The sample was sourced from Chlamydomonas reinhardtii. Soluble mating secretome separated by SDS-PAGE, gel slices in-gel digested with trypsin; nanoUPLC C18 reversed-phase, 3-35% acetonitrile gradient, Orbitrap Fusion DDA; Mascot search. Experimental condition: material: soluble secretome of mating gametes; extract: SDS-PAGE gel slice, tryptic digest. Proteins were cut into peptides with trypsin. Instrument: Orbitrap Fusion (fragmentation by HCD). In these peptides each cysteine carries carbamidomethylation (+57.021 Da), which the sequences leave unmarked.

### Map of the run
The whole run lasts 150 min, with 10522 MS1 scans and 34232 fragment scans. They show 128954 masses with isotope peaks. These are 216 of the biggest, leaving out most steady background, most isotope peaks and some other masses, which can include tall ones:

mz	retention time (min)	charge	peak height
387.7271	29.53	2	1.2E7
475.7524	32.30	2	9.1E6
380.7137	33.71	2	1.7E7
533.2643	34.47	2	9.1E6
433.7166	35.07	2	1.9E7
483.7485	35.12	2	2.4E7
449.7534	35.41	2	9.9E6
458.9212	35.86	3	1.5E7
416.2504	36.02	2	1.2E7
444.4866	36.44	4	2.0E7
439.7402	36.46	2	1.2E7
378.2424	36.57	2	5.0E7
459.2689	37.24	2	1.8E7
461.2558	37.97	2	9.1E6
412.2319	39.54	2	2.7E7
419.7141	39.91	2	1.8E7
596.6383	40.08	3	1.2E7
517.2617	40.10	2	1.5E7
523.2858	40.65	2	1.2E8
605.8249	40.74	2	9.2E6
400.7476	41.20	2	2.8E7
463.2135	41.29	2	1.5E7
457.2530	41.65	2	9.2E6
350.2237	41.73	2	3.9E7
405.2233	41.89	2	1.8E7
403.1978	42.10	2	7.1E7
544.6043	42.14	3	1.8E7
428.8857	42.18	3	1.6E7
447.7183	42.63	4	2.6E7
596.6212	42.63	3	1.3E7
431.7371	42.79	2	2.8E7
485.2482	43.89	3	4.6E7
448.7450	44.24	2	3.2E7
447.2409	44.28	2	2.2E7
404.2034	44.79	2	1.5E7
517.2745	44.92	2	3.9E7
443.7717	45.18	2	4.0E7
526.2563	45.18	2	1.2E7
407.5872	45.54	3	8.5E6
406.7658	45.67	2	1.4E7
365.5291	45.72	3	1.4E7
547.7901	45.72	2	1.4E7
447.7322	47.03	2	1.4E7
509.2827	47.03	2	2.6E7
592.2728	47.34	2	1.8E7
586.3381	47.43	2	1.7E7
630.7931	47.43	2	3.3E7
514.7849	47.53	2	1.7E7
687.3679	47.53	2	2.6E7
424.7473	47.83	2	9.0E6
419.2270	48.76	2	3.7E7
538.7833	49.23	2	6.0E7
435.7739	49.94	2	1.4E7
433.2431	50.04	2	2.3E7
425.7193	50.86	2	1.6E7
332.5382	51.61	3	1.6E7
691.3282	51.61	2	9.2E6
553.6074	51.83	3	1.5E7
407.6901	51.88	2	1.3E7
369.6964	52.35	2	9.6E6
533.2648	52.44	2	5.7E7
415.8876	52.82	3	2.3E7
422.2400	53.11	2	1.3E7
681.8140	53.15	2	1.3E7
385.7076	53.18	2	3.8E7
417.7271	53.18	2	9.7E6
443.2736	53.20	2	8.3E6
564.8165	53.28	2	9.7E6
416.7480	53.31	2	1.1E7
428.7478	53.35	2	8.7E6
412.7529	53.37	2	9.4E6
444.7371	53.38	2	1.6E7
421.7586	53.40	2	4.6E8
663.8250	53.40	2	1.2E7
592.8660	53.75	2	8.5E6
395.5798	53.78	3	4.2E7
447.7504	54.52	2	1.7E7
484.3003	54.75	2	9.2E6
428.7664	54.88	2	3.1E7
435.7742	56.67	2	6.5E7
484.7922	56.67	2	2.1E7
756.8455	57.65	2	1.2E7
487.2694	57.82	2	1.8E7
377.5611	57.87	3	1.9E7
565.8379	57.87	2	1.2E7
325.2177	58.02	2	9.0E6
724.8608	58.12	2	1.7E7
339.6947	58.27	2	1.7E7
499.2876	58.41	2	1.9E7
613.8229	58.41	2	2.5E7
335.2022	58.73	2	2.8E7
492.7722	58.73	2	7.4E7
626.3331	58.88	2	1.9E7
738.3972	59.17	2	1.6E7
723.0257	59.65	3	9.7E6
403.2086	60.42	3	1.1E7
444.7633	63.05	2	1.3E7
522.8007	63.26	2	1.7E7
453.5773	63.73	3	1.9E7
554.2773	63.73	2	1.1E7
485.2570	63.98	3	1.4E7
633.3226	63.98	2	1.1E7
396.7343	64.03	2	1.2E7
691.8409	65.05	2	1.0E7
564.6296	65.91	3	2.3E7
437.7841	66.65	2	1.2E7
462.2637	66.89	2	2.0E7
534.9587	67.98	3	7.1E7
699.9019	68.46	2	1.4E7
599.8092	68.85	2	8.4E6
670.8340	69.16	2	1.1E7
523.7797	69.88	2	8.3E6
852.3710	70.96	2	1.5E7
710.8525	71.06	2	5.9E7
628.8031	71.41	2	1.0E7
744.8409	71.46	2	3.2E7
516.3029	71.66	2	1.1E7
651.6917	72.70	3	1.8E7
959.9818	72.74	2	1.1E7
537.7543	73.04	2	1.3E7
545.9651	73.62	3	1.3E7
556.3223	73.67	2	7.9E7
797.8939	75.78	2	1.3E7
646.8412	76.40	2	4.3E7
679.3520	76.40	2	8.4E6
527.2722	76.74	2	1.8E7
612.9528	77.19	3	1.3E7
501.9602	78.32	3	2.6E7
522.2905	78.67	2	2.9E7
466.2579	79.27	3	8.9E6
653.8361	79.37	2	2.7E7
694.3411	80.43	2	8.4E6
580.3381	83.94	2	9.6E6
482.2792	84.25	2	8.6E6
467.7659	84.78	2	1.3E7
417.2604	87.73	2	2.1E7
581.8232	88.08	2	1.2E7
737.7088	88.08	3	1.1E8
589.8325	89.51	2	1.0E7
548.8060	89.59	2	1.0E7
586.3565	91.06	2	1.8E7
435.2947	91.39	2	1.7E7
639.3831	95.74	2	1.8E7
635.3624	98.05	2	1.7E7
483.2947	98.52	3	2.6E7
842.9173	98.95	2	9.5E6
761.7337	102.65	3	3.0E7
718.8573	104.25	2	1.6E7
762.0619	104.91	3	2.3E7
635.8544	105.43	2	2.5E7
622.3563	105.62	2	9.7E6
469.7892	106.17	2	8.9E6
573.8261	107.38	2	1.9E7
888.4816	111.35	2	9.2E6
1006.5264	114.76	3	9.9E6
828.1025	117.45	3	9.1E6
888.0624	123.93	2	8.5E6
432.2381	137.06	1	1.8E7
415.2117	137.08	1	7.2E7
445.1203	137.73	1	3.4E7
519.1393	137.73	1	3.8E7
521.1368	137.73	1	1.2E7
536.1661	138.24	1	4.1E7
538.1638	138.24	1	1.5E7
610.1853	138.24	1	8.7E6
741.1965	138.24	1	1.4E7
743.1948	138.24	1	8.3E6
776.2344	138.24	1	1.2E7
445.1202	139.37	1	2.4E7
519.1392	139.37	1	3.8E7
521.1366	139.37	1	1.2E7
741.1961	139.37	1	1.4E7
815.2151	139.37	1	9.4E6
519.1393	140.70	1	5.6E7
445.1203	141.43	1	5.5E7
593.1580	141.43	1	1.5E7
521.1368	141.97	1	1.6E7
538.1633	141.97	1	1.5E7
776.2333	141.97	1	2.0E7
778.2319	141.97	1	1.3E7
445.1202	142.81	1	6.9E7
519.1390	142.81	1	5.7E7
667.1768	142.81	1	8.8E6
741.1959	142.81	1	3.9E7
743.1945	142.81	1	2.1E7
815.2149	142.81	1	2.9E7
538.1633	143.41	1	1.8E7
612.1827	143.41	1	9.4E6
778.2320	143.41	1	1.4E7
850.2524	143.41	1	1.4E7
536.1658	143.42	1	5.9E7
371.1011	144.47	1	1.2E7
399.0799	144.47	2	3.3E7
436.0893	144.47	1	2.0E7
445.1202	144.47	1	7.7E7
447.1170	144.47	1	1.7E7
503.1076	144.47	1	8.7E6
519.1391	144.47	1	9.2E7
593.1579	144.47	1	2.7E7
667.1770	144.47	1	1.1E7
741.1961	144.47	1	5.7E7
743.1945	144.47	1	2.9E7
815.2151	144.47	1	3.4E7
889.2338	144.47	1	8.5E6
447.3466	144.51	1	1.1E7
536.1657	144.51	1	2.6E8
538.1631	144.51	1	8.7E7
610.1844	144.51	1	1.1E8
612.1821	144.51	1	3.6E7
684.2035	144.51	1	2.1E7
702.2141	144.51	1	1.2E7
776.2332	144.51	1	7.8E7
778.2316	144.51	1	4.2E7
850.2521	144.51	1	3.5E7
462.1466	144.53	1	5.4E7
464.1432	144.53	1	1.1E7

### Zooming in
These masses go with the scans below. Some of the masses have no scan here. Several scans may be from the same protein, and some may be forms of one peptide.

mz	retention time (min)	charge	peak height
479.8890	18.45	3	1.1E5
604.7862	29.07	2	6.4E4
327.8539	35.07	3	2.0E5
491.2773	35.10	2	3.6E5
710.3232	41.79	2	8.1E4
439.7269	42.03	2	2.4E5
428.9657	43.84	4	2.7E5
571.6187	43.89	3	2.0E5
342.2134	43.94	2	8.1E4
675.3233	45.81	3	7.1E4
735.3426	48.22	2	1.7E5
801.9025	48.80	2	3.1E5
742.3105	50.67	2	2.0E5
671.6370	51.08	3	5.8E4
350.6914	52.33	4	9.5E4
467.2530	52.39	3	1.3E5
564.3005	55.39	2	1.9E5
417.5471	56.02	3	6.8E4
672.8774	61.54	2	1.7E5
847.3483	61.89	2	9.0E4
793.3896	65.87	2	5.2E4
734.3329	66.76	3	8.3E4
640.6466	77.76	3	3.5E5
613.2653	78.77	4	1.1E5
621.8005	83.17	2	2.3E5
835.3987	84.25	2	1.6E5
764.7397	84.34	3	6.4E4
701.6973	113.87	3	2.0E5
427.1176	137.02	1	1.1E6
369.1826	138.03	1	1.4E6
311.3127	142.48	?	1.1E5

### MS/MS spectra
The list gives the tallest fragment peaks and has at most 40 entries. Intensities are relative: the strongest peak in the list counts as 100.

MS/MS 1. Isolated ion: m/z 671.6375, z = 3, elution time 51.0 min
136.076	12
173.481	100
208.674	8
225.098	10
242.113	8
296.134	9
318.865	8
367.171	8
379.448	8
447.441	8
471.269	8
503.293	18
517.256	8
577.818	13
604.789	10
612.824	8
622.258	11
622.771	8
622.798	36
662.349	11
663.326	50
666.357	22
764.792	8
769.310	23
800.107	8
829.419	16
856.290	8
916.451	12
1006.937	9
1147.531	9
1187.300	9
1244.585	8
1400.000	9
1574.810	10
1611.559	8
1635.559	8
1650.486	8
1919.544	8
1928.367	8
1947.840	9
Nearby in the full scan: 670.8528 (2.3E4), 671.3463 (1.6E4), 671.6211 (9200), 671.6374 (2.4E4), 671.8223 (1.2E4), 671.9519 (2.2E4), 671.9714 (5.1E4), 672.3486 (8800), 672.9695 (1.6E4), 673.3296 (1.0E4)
Possible identities: {"SHAADSAEPGSSSYYNTLR": 0.99}
Source protein: Uncharacterized protein (CHLRE_12g515700v5, A0A2K3D3S9)
Identified fragments: 136.076 -> Imm-Y, 225.098 -> b2, 242.113 -> int PGS, 296.134 -> b3, 367.171 -> b4, 503.293 -> y4, 622.258 -> b7-H2O, 622.798 -> y11++, 666.357 -> y5, 769.310 -> b8, 829.419 -> y6, 916.451 -> y7, 1147.531 -> y10, 1244.585 -> y11

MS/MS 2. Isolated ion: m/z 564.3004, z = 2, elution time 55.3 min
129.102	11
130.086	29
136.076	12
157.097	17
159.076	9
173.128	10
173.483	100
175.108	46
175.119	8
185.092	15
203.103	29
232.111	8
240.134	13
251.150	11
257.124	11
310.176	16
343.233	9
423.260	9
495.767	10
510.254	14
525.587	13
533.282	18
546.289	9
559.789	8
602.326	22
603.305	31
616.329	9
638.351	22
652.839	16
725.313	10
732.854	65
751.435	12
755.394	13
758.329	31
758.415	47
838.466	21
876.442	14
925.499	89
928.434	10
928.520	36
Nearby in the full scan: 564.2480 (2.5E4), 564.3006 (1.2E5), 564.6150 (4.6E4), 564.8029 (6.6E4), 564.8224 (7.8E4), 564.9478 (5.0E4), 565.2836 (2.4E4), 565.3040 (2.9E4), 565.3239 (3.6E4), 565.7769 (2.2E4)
Possible identities: {"TTSSLTNIYK": 0.99}
Source protein: EF-hand domain-containing protein (CHLRE_10g466650v5, A8I1S7)
Identified fragments: 129.102 -> y1-H2O, 130.086 -> y1-NH3, 136.076 -> Imm-Y, 175.108 -> a2, 185.092 -> b2-H2O, 203.103 -> b2, 310.176 -> y2, 423.260 -> y3, 638.351 -> y5, 751.435 -> y6, 838.466 -> y7, 925.499 -> y8

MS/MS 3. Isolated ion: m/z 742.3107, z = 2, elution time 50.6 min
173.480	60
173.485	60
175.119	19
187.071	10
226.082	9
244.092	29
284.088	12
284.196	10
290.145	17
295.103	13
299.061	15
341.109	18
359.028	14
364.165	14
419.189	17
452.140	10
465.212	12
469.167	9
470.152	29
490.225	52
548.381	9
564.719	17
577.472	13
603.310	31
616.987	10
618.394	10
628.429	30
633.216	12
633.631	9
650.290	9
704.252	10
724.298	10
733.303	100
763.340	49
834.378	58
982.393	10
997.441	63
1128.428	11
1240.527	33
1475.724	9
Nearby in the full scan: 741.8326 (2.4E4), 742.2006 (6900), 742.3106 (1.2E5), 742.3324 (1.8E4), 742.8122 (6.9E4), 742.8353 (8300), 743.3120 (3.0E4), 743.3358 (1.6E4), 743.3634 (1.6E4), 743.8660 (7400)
Possible identities: {"QDGGEYACIAEDR": 0.99}
Source protein: DUF1995 domain-containing protein (CHLRE_03g184550v5, A0A2K3DY03)
Identified fragments: 175.119 -> y1, 187.071 -> int GE, 226.082 -> b2-H2O, 244.092 -> b2, 284.088 -> b3-NH3, 290.145 -> y2, 341.109 -> b4-NH3, 419.189 -> y3, 469.167 -> b5-H2O, 470.152 -> b5-NH3, 490.225 -> y4, 603.310 -> y5, 633.216 -> b6-NH3, 704.252 -> b7-NH3, 733.303 -> prec-H2O++, 763.340 -> y6, 834.378 -> y7, 997.441 -> y8, 1240.527 -> y11
Probably co-isolated: GILAM[+15.9949]DESNATCGK (2+), giving 284.196 -> b3, 364.165 -> y3, 465.212 -> y4, 650.290 -> y6, 1128.428 -> y10

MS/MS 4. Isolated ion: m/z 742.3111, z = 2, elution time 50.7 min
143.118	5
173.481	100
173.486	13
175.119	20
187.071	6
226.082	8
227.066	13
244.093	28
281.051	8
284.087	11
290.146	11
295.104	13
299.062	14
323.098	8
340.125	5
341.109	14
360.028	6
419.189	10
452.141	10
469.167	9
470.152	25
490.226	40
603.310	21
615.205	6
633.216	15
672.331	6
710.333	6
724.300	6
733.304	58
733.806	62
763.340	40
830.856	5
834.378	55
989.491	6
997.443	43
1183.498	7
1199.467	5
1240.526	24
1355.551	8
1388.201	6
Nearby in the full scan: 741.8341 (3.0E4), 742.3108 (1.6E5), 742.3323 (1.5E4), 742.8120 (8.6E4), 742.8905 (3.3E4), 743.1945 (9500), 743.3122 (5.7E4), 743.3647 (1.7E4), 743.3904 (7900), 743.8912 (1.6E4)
Same precursor as scan 3 and at about the same time. Recurring here: scan 3's y2, y3, y4, y5, y6, y7, y8 and y11.
Possible identities: {"QDGGEYACIAEDR": 0.99}
Source protein: DUF1995 domain-containing protein (CHLRE_03g184550v5, A0A2K3DY03)
Identified fragments: 175.119 -> y1, 187.071 -> int GE, 226.082 -> b2-H2O, 227.066 -> b2-NH3, 244.093 -> b2, 284.087 -> b3-NH3, 290.146 -> y2, 340.125 -> b4-H2O, 341.109 -> b4-NH3, 419.189 -> y3, 469.167 -> b5-H2O, 470.152 -> b5-NH3, 490.226 -> y4, 603.310 -> y5, 633.216 -> b6-NH3, 733.304 -> prec-H2O++, 733.806 -> prec-H2O++ iso1, 763.340 -> y6, 834.378 -> y7, 997.443 -> y8, 1183.498 -> y10, 1240.526 -> y11, 1355.551 -> y12

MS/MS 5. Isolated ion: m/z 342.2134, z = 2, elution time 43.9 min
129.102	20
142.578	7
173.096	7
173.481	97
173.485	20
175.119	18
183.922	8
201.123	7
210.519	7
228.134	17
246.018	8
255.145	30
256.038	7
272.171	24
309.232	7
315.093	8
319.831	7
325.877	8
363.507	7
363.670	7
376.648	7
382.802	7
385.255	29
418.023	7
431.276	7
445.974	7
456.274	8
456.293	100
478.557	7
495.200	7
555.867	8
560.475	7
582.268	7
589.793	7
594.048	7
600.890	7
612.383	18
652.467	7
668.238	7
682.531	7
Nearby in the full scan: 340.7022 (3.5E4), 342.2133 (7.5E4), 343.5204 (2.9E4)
Possible identities: {"AGVALPR": 0.99}
Source protein: Uncharacterized protein (CHLRE_12g515700v5, A0A2K3D3S9)
Identified fragments: 175.119 -> y1, 228.134 -> b3, 255.145 -> y2-NH3, 272.171 -> y2, 385.255 -> y3, 456.293 -> y4, 612.383 -> y6

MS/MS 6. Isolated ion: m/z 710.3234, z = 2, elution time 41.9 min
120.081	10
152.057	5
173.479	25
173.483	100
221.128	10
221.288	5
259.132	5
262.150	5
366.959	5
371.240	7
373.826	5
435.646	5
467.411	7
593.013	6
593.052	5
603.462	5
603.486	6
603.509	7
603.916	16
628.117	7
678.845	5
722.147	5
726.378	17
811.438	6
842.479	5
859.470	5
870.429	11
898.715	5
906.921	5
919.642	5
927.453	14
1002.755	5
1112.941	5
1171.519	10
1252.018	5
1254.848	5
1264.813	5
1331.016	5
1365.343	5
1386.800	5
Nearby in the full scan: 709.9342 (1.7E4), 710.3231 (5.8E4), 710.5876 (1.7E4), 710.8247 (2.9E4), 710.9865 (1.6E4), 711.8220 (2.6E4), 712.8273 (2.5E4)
Possible identities: {"FTDEGGSPEEPVR": 0.90}
Source protein: Uncharacterized protein (CHLRE_09g393800v5, A0A2K3DDB0)
Identified fragments: 120.081 -> Imm-F, 221.128 -> a2, 371.240 -> y3, 726.378 -> y6, 870.429 -> y8, 927.453 -> y9, 1171.519 -> y11

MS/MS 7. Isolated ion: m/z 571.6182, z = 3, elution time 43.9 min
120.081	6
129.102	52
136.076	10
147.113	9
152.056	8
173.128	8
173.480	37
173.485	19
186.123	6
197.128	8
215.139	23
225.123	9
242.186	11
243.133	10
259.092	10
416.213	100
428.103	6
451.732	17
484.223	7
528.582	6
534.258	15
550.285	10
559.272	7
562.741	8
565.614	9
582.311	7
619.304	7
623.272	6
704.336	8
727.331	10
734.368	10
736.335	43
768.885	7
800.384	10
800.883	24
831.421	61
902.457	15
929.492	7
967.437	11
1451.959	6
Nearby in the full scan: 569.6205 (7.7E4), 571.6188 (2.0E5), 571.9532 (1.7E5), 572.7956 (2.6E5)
Possible identities: {"IKEEFVTDKDDM[+15.9949]VK": 0.90}
Source protein: ATP-dependent Clp protease proteolytic subunit (CHLRE_12g500950v5, A8IJ60)
Identified fragments: 120.081 -> Imm-F, 129.102 -> y1-H2O, 147.113 -> y1, 242.186 -> b2, 484.223 -> y8++, 550.285 -> prec-CH4SO+++, 559.272 -> y5-CH4SO, 565.614 -> prec-H2O+++, 623.272 -> y5, 704.336 -> y12-CH4SO++, 727.331 -> y12-H2O++, 736.335 -> y12++, 800.384 -> y13++, 967.437 -> y8

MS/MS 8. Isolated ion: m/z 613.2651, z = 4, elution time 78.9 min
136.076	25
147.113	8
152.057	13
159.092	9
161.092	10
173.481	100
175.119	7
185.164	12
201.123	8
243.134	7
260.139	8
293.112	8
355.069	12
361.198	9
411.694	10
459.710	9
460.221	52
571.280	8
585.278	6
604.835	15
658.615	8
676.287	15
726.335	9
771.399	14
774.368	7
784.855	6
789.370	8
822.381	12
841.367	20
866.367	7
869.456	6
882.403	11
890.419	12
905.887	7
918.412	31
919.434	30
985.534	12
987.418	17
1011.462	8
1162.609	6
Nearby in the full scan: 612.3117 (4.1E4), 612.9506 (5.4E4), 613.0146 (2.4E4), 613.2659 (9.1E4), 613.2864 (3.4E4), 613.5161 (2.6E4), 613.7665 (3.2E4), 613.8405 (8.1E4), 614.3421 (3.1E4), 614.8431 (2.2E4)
Possible identities: {"TSTWYEDDYEQEKFHEWR with an M+1 precursor": 0.90}
Source protein: DUF1995 domain-containing protein (CHLRE_03g184550v5, A0A2K3DY03)
Identified fragments: 136.076 -> Imm-Y, 159.092 -> Imm-W, 161.092 -> a2, 175.119 -> y1, 361.198 -> y2, 571.280 -> y8-H2O++, 658.615 -> y14+++, 726.335 -> y10++, 774.368 -> y5, 841.367 -> y12++, 905.887 -> y13++, 987.418 -> y14++

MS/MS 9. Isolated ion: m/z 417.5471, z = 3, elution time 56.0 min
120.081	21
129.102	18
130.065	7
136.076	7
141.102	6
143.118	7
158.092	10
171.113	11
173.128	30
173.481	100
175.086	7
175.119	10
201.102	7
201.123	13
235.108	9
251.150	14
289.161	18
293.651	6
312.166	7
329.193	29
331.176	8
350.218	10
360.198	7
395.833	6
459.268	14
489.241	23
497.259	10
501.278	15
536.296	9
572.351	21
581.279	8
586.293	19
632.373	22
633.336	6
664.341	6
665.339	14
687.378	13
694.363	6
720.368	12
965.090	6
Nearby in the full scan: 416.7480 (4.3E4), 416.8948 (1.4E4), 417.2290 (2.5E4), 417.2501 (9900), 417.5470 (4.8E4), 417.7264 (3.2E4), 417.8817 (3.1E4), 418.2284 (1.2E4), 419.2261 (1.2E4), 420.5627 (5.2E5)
Possible identities: {"IHVWEPAEGGR": 0.99}
Source protein: Glutamate-rich WD repeat-containing protein 1 (CHLRE_17g724850v5, A0A2K3CQJ9)
Identified fragments: 158.092 -> y1-NH3, 175.119 -> y1, 251.150 -> b2, 289.161 -> y3, 293.651 -> y6++, 350.218 -> b3, 489.241 -> y5, 536.296 -> b4, 586.293 -> y6, 665.339 -> b5

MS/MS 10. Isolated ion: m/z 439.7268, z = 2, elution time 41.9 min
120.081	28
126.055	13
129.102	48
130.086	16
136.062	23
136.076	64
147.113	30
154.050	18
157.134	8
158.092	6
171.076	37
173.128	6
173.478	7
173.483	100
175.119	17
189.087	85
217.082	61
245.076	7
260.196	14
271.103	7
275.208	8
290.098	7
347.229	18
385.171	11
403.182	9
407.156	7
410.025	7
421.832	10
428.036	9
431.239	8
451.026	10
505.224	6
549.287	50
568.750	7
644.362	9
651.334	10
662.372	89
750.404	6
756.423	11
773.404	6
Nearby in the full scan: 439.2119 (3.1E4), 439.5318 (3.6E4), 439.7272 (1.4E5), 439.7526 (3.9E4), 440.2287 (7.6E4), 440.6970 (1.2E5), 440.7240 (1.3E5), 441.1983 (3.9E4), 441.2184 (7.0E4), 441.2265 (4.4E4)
Possible identities: {"SELSDSLK": 0.99}
Source protein: Uncharacterized protein (CHLRE_08g372000v5, A0A2K3DH99)
Identified fragments: 129.102 -> y1-H2O, 130.086 -> y1-NH3, 147.113 -> y1, 189.087 -> a2, 217.082 -> b2, 260.196 -> y2, 290.098 -> int SDS, 347.229 -> y3, 403.182 -> int LSDS, 549.287 -> y5, 644.362 -> y6-H2O, 662.372 -> y6, 773.404 -> y7-H2O

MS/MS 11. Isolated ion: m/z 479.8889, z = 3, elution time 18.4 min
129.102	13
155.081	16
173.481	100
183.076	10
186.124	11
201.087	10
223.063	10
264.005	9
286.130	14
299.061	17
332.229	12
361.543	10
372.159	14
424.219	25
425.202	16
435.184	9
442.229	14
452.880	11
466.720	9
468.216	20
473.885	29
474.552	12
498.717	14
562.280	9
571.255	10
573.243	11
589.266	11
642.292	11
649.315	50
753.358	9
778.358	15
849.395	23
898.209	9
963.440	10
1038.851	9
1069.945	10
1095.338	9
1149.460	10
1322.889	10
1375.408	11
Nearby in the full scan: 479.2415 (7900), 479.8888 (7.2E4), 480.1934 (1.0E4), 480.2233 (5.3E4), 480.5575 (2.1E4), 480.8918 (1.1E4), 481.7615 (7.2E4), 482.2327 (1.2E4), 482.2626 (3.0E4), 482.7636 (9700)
Possible identities: {"QAELM[+15.9949]AESDDGKK": 0.99}
Source protein: ATP-dependent Clp protease proteolytic subunit (CHLRE_12g500950v5, A8IJ60)
Identified fragments: 129.102 -> y1-H2O, 183.076 -> b2-NH3, 332.229 -> y3, 424.219 -> b4-H2O, 425.202 -> y8++, 442.229 -> b4, 466.720 -> y9-CH4SO++, 473.885 -> prec-H2O+++, 498.717 -> y9++, 562.280 -> y5, 571.255 -> b5-H2O, 589.266 -> b5, 642.292 -> b6-H2O, 649.315 -> y6, 778.358 -> y7, 849.395 -> y8

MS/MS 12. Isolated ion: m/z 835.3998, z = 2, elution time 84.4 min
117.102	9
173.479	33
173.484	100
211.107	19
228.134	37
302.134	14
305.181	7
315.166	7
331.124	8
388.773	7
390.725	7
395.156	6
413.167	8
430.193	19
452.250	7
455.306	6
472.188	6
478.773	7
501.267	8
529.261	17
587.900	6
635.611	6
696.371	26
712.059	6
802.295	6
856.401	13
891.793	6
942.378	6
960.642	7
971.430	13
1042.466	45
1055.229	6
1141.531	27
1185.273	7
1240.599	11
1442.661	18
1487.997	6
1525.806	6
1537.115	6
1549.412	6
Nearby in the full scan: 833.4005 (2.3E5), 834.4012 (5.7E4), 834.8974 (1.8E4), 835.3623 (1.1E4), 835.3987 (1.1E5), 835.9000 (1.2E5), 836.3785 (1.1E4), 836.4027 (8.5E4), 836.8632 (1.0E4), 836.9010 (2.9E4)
Possible identities: not identified

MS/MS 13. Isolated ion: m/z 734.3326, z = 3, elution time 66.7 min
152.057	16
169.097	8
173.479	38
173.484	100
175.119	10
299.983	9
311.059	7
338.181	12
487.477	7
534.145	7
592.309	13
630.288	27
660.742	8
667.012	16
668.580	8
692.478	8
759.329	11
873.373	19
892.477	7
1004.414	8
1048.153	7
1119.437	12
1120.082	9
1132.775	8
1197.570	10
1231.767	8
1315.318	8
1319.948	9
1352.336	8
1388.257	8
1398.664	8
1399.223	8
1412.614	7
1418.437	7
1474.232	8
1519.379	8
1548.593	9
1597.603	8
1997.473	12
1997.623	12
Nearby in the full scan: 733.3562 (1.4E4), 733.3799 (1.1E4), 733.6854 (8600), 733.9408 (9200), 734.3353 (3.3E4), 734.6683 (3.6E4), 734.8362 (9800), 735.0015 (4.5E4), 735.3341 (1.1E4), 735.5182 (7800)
Possible identities: {"VLQHSTSLDTDMNEYEYR": 0.90}
Source protein: Uncharacterized protein (CHLRE_02g085950v5, A0A2K3E0W8)
Identified fragments: 175.119 -> y1, 338.181 -> y2, 630.288 -> y4, 759.329 -> y5, 873.373 -> y6, 1004.414 -> y7, 1119.437 -> y8, 1197.570 -> b11

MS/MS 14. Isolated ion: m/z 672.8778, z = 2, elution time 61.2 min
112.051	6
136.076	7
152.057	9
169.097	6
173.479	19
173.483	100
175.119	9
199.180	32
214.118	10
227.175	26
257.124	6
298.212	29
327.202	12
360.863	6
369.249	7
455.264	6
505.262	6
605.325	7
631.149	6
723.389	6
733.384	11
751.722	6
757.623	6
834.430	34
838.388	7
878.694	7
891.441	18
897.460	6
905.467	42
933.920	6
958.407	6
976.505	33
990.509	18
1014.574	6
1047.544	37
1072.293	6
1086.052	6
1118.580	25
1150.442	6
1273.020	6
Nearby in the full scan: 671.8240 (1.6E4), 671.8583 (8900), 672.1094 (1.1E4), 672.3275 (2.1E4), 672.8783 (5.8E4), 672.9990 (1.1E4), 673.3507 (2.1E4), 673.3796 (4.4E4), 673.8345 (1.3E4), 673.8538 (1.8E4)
Possible identities: {"LLAAAATQSELTR": 0.99}
Source protein: Carbohydrate kinase PfkB domain-containing protein (CHLRE_07g331800v5, A0A2K3DJZ6)
Identified fragments: 175.119 -> y1, 199.180 -> a2, 214.118 -> int AAA, 227.175 -> b2, 298.212 -> b3, 327.202 -> int LAAA, 369.249 -> b4, 605.325 -> y5, 733.384 -> y6, 834.430 -> y7, 905.467 -> y8, 976.505 -> y9, 1047.544 -> y10, 1118.580 -> y11
Probably co-isolated: AANVVTDAVADTAK (2+), giving 257.124 -> b3, 455.264 -> b5, 505.262 -> y5, 891.441 -> y9, 990.509 -> y10

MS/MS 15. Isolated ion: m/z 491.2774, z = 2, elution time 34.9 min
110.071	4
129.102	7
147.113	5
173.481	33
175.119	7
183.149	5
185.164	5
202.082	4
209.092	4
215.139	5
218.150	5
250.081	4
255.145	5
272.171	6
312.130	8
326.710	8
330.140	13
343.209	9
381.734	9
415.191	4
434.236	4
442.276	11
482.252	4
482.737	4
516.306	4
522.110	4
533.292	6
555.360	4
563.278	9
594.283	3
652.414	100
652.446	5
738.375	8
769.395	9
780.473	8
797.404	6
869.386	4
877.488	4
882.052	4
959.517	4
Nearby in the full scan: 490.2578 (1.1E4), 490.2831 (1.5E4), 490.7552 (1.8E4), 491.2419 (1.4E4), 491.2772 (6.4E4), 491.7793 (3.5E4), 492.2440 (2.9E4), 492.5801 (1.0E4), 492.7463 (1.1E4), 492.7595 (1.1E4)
Possible identities: {"NSQPIVAPR": 0.99}
Source protein: ATP-dependent Clp protease proteolytic subunit (CHLRE_12g500950v5, A8IJ60)
Identified fragments: 175.119 -> y1, 202.082 -> b2, 255.145 -> y2-NH3, 272.171 -> y2, 312.130 -> b3-H2O, 326.710 -> y6++, 330.140 -> b3, 343.209 -> y3, 442.276 -> y4, 555.360 -> y5, 652.414 -> y6, 780.473 -> y7

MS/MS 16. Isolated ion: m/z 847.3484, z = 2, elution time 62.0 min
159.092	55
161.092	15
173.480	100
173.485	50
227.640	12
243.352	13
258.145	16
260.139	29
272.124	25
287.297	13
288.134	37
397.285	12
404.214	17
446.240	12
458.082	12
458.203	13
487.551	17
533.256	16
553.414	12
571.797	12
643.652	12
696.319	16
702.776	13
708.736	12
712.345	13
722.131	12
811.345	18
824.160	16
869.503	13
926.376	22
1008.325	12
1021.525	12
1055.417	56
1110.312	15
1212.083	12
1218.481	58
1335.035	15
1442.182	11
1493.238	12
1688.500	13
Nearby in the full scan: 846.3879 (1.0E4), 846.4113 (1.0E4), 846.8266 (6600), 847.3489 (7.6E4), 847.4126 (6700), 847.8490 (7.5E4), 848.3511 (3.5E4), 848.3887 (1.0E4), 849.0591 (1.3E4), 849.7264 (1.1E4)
Possible identities: {"TSTWYEDDYEQEK": 0.99}
Source protein: DUF1995 domain-containing protein (CHLRE_03g184550v5, A0A2K3DY03)
Identified fragments: 159.092 -> Imm-W, 161.092 -> a2, 258.145 -> y2-H2O, 260.139 -> int TW-CO, 272.124 -> b3-H2O, 288.134 -> int TW, 404.214 -> y3, 458.203 -> b4-H2O, 533.256 -> y4, 696.319 -> y5, 702.776 -> y10++, 811.345 -> y6, 926.376 -> y7, 1055.417 -> y8, 1218.481 -> y9

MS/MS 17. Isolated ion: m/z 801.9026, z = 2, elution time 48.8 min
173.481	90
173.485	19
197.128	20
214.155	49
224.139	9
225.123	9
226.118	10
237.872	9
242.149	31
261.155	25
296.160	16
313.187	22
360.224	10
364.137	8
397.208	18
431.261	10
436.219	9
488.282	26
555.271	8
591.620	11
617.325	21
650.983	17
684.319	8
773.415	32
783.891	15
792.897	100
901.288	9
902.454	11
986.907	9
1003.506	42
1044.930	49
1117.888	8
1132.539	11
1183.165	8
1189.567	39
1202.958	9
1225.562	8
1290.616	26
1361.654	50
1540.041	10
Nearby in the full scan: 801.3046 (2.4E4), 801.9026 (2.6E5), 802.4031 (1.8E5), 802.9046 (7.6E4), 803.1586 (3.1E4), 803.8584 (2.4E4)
Possible identities: {"QLATGETEGVEGAVNK": 0.99}
Source protein: Uncharacterized protein (CHLRE_08g372000v5, A0A2K3DH99)
Identified fragments: 214.155 -> a2, 224.139 -> b2-H2O, 225.123 -> b2-NH3, 242.149 -> b2, 261.155 -> y2, 296.160 -> b3-NH3, 313.187 -> b3, 360.224 -> y3, 397.208 -> b4-NH3, 431.261 -> y4, 488.282 -> y5, 617.325 -> y6, 684.319 -> b7-NH3, 773.415 -> y8, 792.897 -> prec-H2O++, 902.454 -> y9, 1003.506 -> y10, 1132.539 -> y11, 1189.567 -> y12, 1225.562 -> b13-H2O, 1290.616 -> y13, 1361.654 -> y14

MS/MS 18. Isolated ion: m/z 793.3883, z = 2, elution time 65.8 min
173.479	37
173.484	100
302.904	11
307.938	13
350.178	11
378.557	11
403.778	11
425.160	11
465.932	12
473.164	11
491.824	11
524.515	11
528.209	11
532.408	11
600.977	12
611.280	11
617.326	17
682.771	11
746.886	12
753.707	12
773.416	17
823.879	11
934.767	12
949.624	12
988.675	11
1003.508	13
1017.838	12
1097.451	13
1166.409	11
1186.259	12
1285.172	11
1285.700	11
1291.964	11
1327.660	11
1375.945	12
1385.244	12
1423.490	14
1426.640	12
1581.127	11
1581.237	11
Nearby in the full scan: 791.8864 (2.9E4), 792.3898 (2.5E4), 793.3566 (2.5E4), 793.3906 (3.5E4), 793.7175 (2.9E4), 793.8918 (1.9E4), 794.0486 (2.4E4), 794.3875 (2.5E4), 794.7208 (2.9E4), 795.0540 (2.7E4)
Compared with scan 17, the neutral mass is about 17.03 Da lighter. Recurring here: that scan's y6, y8 and y10.
Possible identities: {"[-17.0265]-QLATGETEGVEGAVNK": 0.60, "something unlisted": 0.40}
Source protein: Uncharacterized protein (CHLRE_08g372000v5, A0A2K3DH99), if the peptide is right
Identified fragments: 617.326 -> y6, 773.416 -> y8, 1003.508 -> y10

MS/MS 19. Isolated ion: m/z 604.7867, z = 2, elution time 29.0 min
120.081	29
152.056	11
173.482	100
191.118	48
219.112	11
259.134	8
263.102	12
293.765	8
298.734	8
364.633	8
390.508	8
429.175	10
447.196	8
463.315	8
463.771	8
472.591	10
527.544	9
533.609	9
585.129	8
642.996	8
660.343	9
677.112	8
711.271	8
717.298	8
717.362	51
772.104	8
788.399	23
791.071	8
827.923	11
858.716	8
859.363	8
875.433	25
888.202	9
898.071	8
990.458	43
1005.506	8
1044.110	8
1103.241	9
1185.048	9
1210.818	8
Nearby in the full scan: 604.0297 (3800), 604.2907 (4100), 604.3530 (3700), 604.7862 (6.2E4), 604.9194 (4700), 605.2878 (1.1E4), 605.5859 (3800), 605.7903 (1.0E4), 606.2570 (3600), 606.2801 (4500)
Possible identities: {"AFDSAGNGQVSR": 0.90}
Source protein: EF-hand domain-containing protein (CHLRE_10g466650v5, A8I1S7)
Identified fragments: 120.081 -> Imm-F, 191.118 -> a2, 219.112 -> b2, 660.343 -> y6, 717.362 -> y7, 788.399 -> y8, 875.433 -> y9, 990.458 -> y10

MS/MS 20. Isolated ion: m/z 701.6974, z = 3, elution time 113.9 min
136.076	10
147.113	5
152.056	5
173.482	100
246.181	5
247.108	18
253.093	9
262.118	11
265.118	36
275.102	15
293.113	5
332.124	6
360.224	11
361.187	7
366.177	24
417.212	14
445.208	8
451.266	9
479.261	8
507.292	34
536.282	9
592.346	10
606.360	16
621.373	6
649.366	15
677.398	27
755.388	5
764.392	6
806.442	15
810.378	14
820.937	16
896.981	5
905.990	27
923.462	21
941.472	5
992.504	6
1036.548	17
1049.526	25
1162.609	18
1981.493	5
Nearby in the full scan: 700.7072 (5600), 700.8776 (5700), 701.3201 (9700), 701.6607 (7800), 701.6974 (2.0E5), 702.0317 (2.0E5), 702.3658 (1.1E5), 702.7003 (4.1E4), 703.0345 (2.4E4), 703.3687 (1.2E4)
Possible identities: {"EYGLIDHIIGGEEAVFNVK": 0.99}
Source protein: ATP-dependent Clp protease proteolytic subunit (CHLRE_12g500950v5, A8IJ60)
Identified fragments: 136.076 -> Imm-Y, 147.113 -> y1, 246.181 -> y2, 253.093 -> int DH, 262.118 -> int FN, 265.118 -> a2, 275.102 -> b2-H2O, 293.113 -> b2, 332.124 -> b3-H2O, 360.224 -> y3, 361.187 -> int VFN, 366.177 -> int IDH, 445.208 -> b4-H2O, 479.261 -> int LIDH, 507.292 -> y4, 606.360 -> y5, 677.398 -> y6, 755.388 -> y14-H2O++, 764.392 -> y14++, 806.442 -> y7, 810.378 -> b7-H2O, 820.937 -> y15++, 896.981 -> y17-H2O++, 905.990 -> y17++, 923.462 -> b8-H2O, 941.472 -> b8, 992.504 -> y9, 1036.548 -> b9-H2O, 1049.526 -> y10, 1162.609 -> y11

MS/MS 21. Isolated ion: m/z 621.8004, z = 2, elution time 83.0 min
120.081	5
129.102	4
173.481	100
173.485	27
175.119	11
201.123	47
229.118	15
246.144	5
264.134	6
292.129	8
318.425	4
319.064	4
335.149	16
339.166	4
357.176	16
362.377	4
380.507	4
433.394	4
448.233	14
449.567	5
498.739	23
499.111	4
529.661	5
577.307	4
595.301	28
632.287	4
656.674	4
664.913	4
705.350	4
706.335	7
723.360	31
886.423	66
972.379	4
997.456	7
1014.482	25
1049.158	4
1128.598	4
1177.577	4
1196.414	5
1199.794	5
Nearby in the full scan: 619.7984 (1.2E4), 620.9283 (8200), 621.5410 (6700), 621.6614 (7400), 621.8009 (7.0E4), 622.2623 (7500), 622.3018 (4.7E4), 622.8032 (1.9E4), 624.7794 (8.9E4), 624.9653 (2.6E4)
Possible identities: {"DLQYQFLCR": 0.99}
Source protein: DUF1995 domain-containing protein (CHLRE_03g184550v5, A0A2K3DY03)
Identified fragments: 120.081 -> Imm-F, 175.119 -> y1, 201.123 -> a2, 229.118 -> b2, 264.134 -> int QY-CO, 292.129 -> int QY, 335.149 -> y2, 339.166 -> b3-H2O, 357.176 -> b3, 448.233 -> y3, 595.301 -> y4, 706.335 -> y5-NH3, 723.360 -> y5, 886.423 -> y6, 997.456 -> y7-NH3, 1014.482 -> y7

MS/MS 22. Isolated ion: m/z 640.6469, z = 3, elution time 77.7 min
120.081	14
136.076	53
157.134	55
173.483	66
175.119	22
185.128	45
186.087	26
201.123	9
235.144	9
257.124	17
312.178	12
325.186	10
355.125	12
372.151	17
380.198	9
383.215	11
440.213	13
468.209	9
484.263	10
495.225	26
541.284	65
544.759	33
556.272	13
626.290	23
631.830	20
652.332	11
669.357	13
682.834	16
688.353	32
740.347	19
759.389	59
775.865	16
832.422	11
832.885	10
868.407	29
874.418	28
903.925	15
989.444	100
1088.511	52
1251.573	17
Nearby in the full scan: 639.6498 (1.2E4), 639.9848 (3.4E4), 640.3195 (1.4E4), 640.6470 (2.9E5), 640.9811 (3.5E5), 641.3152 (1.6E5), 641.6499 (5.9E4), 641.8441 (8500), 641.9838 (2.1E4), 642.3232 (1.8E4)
Possible identities: no reliable match

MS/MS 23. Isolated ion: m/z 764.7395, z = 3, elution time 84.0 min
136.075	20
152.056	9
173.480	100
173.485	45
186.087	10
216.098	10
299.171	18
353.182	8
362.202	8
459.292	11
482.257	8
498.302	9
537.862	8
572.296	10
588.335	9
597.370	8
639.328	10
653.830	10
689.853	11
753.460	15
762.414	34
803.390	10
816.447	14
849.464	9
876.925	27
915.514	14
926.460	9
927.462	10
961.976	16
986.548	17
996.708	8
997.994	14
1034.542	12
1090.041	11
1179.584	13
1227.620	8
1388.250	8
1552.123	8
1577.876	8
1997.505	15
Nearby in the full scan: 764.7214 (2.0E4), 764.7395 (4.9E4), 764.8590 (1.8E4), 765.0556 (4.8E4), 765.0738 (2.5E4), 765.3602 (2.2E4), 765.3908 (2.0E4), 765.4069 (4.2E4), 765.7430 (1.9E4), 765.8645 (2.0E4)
Possible identities: {"IM[+15.9949]IHQPLGGASGQAVDIEIQAK": 0.90}
Source protein: ATP-dependent Clp protease proteolytic subunit (CHLRE_12g500950v5, A8IJ60)
Identified fragments: 186.087 -> int GGA, 216.098 -> int GAS, 459.292 -> y4, 482.257 -> b9++, 588.335 -> y5, 639.328 -> b5, 653.830 -> b13++, 816.447 -> y7, 849.464 -> b7, 915.514 -> y8, 986.548 -> y9, 1034.542 -> b10
Probably co-isolated: IGQAAVFSQYETEDGVVHTIK (3+), giving 299.171 -> b3, 498.302 -> y4, 597.370 -> y5, 753.460 -> y7, 1227.620 -> y11

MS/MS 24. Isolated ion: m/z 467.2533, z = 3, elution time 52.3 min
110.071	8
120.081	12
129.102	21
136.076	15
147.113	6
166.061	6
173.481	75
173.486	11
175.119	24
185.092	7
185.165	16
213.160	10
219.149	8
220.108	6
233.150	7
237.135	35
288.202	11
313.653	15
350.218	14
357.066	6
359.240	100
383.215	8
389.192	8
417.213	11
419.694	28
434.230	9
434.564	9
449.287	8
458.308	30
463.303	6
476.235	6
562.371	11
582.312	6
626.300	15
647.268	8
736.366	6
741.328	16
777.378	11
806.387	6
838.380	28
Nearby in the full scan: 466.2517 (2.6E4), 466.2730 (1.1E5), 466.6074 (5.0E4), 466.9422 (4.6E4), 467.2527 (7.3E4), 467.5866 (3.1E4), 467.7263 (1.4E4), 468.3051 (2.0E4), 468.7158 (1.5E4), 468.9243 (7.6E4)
Possible identities: {"VHIVLPDGGEHAR": 0.99}
Source protein: DUF1995 domain-containing protein (CHLRE_03g184550v5, A0A2K3DY03)
Identified fragments: 110.071 -> Imm-H, 175.119 -> y1, 237.135 -> b2, 313.653 -> y6++, 350.218 -> b3, 383.215 -> y3, 419.694 -> y8++, 434.230 -> y12+++, 434.564 -> y12+++ iso1, 449.287 -> b4, 463.303 -> int HIVL, 476.235 -> y9++, 562.371 -> b5, 582.312 -> y11++, 626.300 -> y6, 741.328 -> y7, 838.380 -> y8

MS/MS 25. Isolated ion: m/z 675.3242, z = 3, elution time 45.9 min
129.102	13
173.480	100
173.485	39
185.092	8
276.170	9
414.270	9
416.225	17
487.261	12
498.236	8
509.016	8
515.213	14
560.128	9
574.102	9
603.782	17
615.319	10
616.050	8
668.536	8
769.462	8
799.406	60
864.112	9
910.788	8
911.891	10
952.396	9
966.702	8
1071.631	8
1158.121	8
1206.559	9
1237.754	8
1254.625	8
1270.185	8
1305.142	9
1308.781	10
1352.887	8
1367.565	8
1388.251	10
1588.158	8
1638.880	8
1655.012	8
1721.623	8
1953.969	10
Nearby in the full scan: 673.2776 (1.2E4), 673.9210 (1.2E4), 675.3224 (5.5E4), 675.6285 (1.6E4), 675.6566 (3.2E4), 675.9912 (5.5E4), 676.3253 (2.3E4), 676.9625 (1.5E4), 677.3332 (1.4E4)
Possible identities: {"FKSPQTEPYM[+15.9949]PSQAPGSR": 0.90}
Source protein: ATP-dependent Clp protease proteolytic subunit (CHLRE_12g500950v5, A8IJ60)
Identified fragments: 276.170 -> b2, 416.225 -> y4, 487.261 -> y5, 603.782 -> y11++, 615.319 -> y6, 799.406 -> y8, 1206.559 -> y11

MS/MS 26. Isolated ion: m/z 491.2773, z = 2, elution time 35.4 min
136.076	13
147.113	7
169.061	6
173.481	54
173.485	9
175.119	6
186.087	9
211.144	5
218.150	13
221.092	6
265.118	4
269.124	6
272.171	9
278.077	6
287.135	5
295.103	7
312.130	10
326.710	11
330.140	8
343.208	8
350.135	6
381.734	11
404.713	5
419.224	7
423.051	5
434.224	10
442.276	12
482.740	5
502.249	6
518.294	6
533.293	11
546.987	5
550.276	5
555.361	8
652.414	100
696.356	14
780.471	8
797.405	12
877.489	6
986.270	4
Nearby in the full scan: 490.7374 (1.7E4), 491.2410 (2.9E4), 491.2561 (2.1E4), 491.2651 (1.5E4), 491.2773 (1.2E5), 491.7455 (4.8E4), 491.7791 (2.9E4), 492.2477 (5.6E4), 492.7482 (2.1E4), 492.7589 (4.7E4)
Same precursor as scan 15. Shared peaks include that scan's y1, y2, y3, y4, y5, y6, y6++ and y7.
Possible identities: {"NSQPIVAPR": 0.99}
Source protein: ATP-dependent Clp protease proteolytic subunit (CHLRE_12g500950v5, A8IJ60)
Identified fragments: 175.119 -> y1, 272.171 -> y2, 312.130 -> b3-H2O, 326.710 -> y6++, 330.140 -> b3, 343.208 -> y3, 442.276 -> y4, 555.361 -> y5, 652.414 -> y6, 780.471 -> y7

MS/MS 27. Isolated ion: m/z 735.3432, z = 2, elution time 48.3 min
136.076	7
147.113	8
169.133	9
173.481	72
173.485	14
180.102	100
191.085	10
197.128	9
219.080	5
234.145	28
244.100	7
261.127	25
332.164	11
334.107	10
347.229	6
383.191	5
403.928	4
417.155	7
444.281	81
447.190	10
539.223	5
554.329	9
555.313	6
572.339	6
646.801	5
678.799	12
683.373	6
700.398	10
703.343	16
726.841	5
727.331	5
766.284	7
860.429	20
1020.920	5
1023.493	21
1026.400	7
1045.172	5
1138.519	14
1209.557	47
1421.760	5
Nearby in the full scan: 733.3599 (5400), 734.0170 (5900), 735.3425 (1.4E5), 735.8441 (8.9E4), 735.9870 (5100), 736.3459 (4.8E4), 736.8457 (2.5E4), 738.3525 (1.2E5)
Possible identities: {"IM[+15.9949]ADYCQQPLSK": 0.99}
Source protein: ATP-dependent Clp protease proteolytic subunit (CHLRE_12g500950v5, A8IJ60)
Identified fragments: 136.076 -> Imm-Y, 147.113 -> y1, 191.085 -> int M[+15.9949]A-CO, 197.128 -> b2-CH4SO, 219.080 -> int M[+15.9949]A, 234.145 -> y2, 261.127 -> b2, 332.164 -> b3, 334.107 -> int M[+15.9949]AD, 347.229 -> y3, 383.191 -> b4-CH4SO, 417.155 -> int CQQ, 444.281 -> y4, 447.190 -> b4, 554.329 -> y5-H2O, 555.313 -> y5-NH3, 572.339 -> y5, 646.801 -> y11-CH4SO++, 678.799 -> y11++, 683.373 -> y6-NH3, 700.398 -> y6, 703.343 -> prec-CH4SO++, 860.429 -> y7, 1023.493 -> y8, 1026.400 -> b8, 1138.519 -> y9, 1209.557 -> y10

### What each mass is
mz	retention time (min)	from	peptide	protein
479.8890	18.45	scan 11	QAELM[+15.9949]AESDDGKK	ATP-dependent Clp protease proteolytic subunit (A8IJ60)
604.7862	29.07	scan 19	AFDSAGNGQVSR	EF-hand domain-containing protein (A8I1S7)
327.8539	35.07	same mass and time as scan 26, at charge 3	NSQPIVAPR	ATP-dependent Clp protease proteolytic subunit (A8IJ60)
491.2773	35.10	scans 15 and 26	NSQPIVAPR	ATP-dependent Clp protease proteolytic subunit (A8IJ60)
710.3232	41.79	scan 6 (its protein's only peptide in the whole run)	FTDEGGSPEEPVR	Uncharacterized protein (A0A2K3DDB0) (rests on one peptide)
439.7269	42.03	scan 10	SELSDSLK	Uncharacterized protein (A0A2K3DH99)
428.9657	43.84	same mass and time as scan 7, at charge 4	IKEEFVTDKDDM[+15.9949]VK	ATP-dependent Clp protease proteolytic subunit (A8IJ60)
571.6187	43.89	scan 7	IKEEFVTDKDDM[+15.9949]VK	ATP-dependent Clp protease proteolytic subunit (A8IJ60)
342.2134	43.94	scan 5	AGVALPR	Uncharacterized protein (A0A2K3D3S9)
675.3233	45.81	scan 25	FKSPQTEPYM[+15.9949]PSQAPGSR	ATP-dependent Clp protease proteolytic subunit (A8IJ60)
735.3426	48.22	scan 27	IM[+15.9949]ADYCQQPLSK	ATP-dependent Clp protease proteolytic subunit (A8IJ60)
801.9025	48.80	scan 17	QLATGETEGVEGAVNK	Uncharacterized protein (A0A2K3DH99)
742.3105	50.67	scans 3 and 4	QDGGEYACIAEDR	DUF1995 domain-containing protein (A0A2K3DY03)
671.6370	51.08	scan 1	SHAADSAEPGSSSYYNTLR	Uncharacterized protein (A0A2K3D3S9)
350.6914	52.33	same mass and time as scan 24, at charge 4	VHIVLPDGGEHAR	DUF1995 domain-containing protein (A0A2K3DY03)
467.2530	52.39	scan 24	VHIVLPDGGEHAR	DUF1995 domain-containing protein (A0A2K3DY03)
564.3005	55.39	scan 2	TTSSLTNIYK	EF-hand domain-containing protein (A8I1S7)
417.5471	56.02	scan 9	IHVWEPAEGGR	Glutamate-rich WD repeat-containing protein 1 (A0A2K3CQJ9)
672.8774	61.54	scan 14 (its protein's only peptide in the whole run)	LLAAAATQSELTR	Carbohydrate kinase PfkB domain-containing protein (A0A2K3DJZ6) (rests on one peptide)
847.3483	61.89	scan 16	TSTWYEDDYEQEK	DUF1995 domain-containing protein (A0A2K3DY03)
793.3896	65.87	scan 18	[-17.0265]-QLATGETEGVEGAVNK (uncertain)	Uncharacterized protein (A0A2K3DH99), if the peptide is right
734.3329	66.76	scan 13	VLQHSTSLDTDMNEYEYR	Uncharacterized protein (A0A2K3E0W8)
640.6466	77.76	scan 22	unlabelled	-
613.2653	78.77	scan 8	TSTWYEDDYEQEKFHEWR with an M+1 precursor	DUF1995 domain-containing protein (A0A2K3DY03)
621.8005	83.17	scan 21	DLQYQFLCR	DUF1995 domain-containing protein (A0A2K3DY03)
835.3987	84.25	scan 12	unlabelled	-
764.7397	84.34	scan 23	IM[+15.9949]IHQPLGGASGQAVDIEIQAK	ATP-dependent Clp protease proteolytic subunit (A8IJ60)
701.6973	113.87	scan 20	EYGLIDHIIGGEEAVFNVK	ATP-dependent Clp protease proteolytic subunit (A8IJ60)
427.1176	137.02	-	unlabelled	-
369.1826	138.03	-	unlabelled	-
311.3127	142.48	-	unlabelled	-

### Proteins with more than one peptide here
- Scans 1 and 5: 2 peptides of Uncharacterized protein (CHLRE_12g515700v5, A0A2K3D3S9). These scans cover residues 453-459 and 487-505 of its 585 residues.
- Scans 2 and 19: 2 peptides of EF-hand domain-containing protein (CHLRE_10g466650v5, A8I1S7). These scans cover residues 142-151 and 296-307 of its 352 residues.
- Scans 3, 4, 8, 16, 21 and 24: 5 peptides of DUF1995 domain-containing protein (CHLRE_03g184550v5, A0A2K3DY03). These scans cover residues 73-85, 186-194, 237-249 and 285-302 of its 303 residues.
- Scans 7, 11, 15, 20, 23, 25, 26 and 27: 7 peptides of ATP-dependent Clp protease proteolytic subunit (CHLRE_12g500950v5, A8IJ60). These scans cover residues 50-58, 166-187, 199-210, 228-246, 255-268, 286-303 and 323-335 of its 345 residues.
- Scans 10 and 17: 2 peptides of Uncharacterized protein (CHLRE_08g372000v5, A0A2K3DH99). These scans cover residues 58-65 and 225-240 of its 318 residues. Scan 18 may belong here too.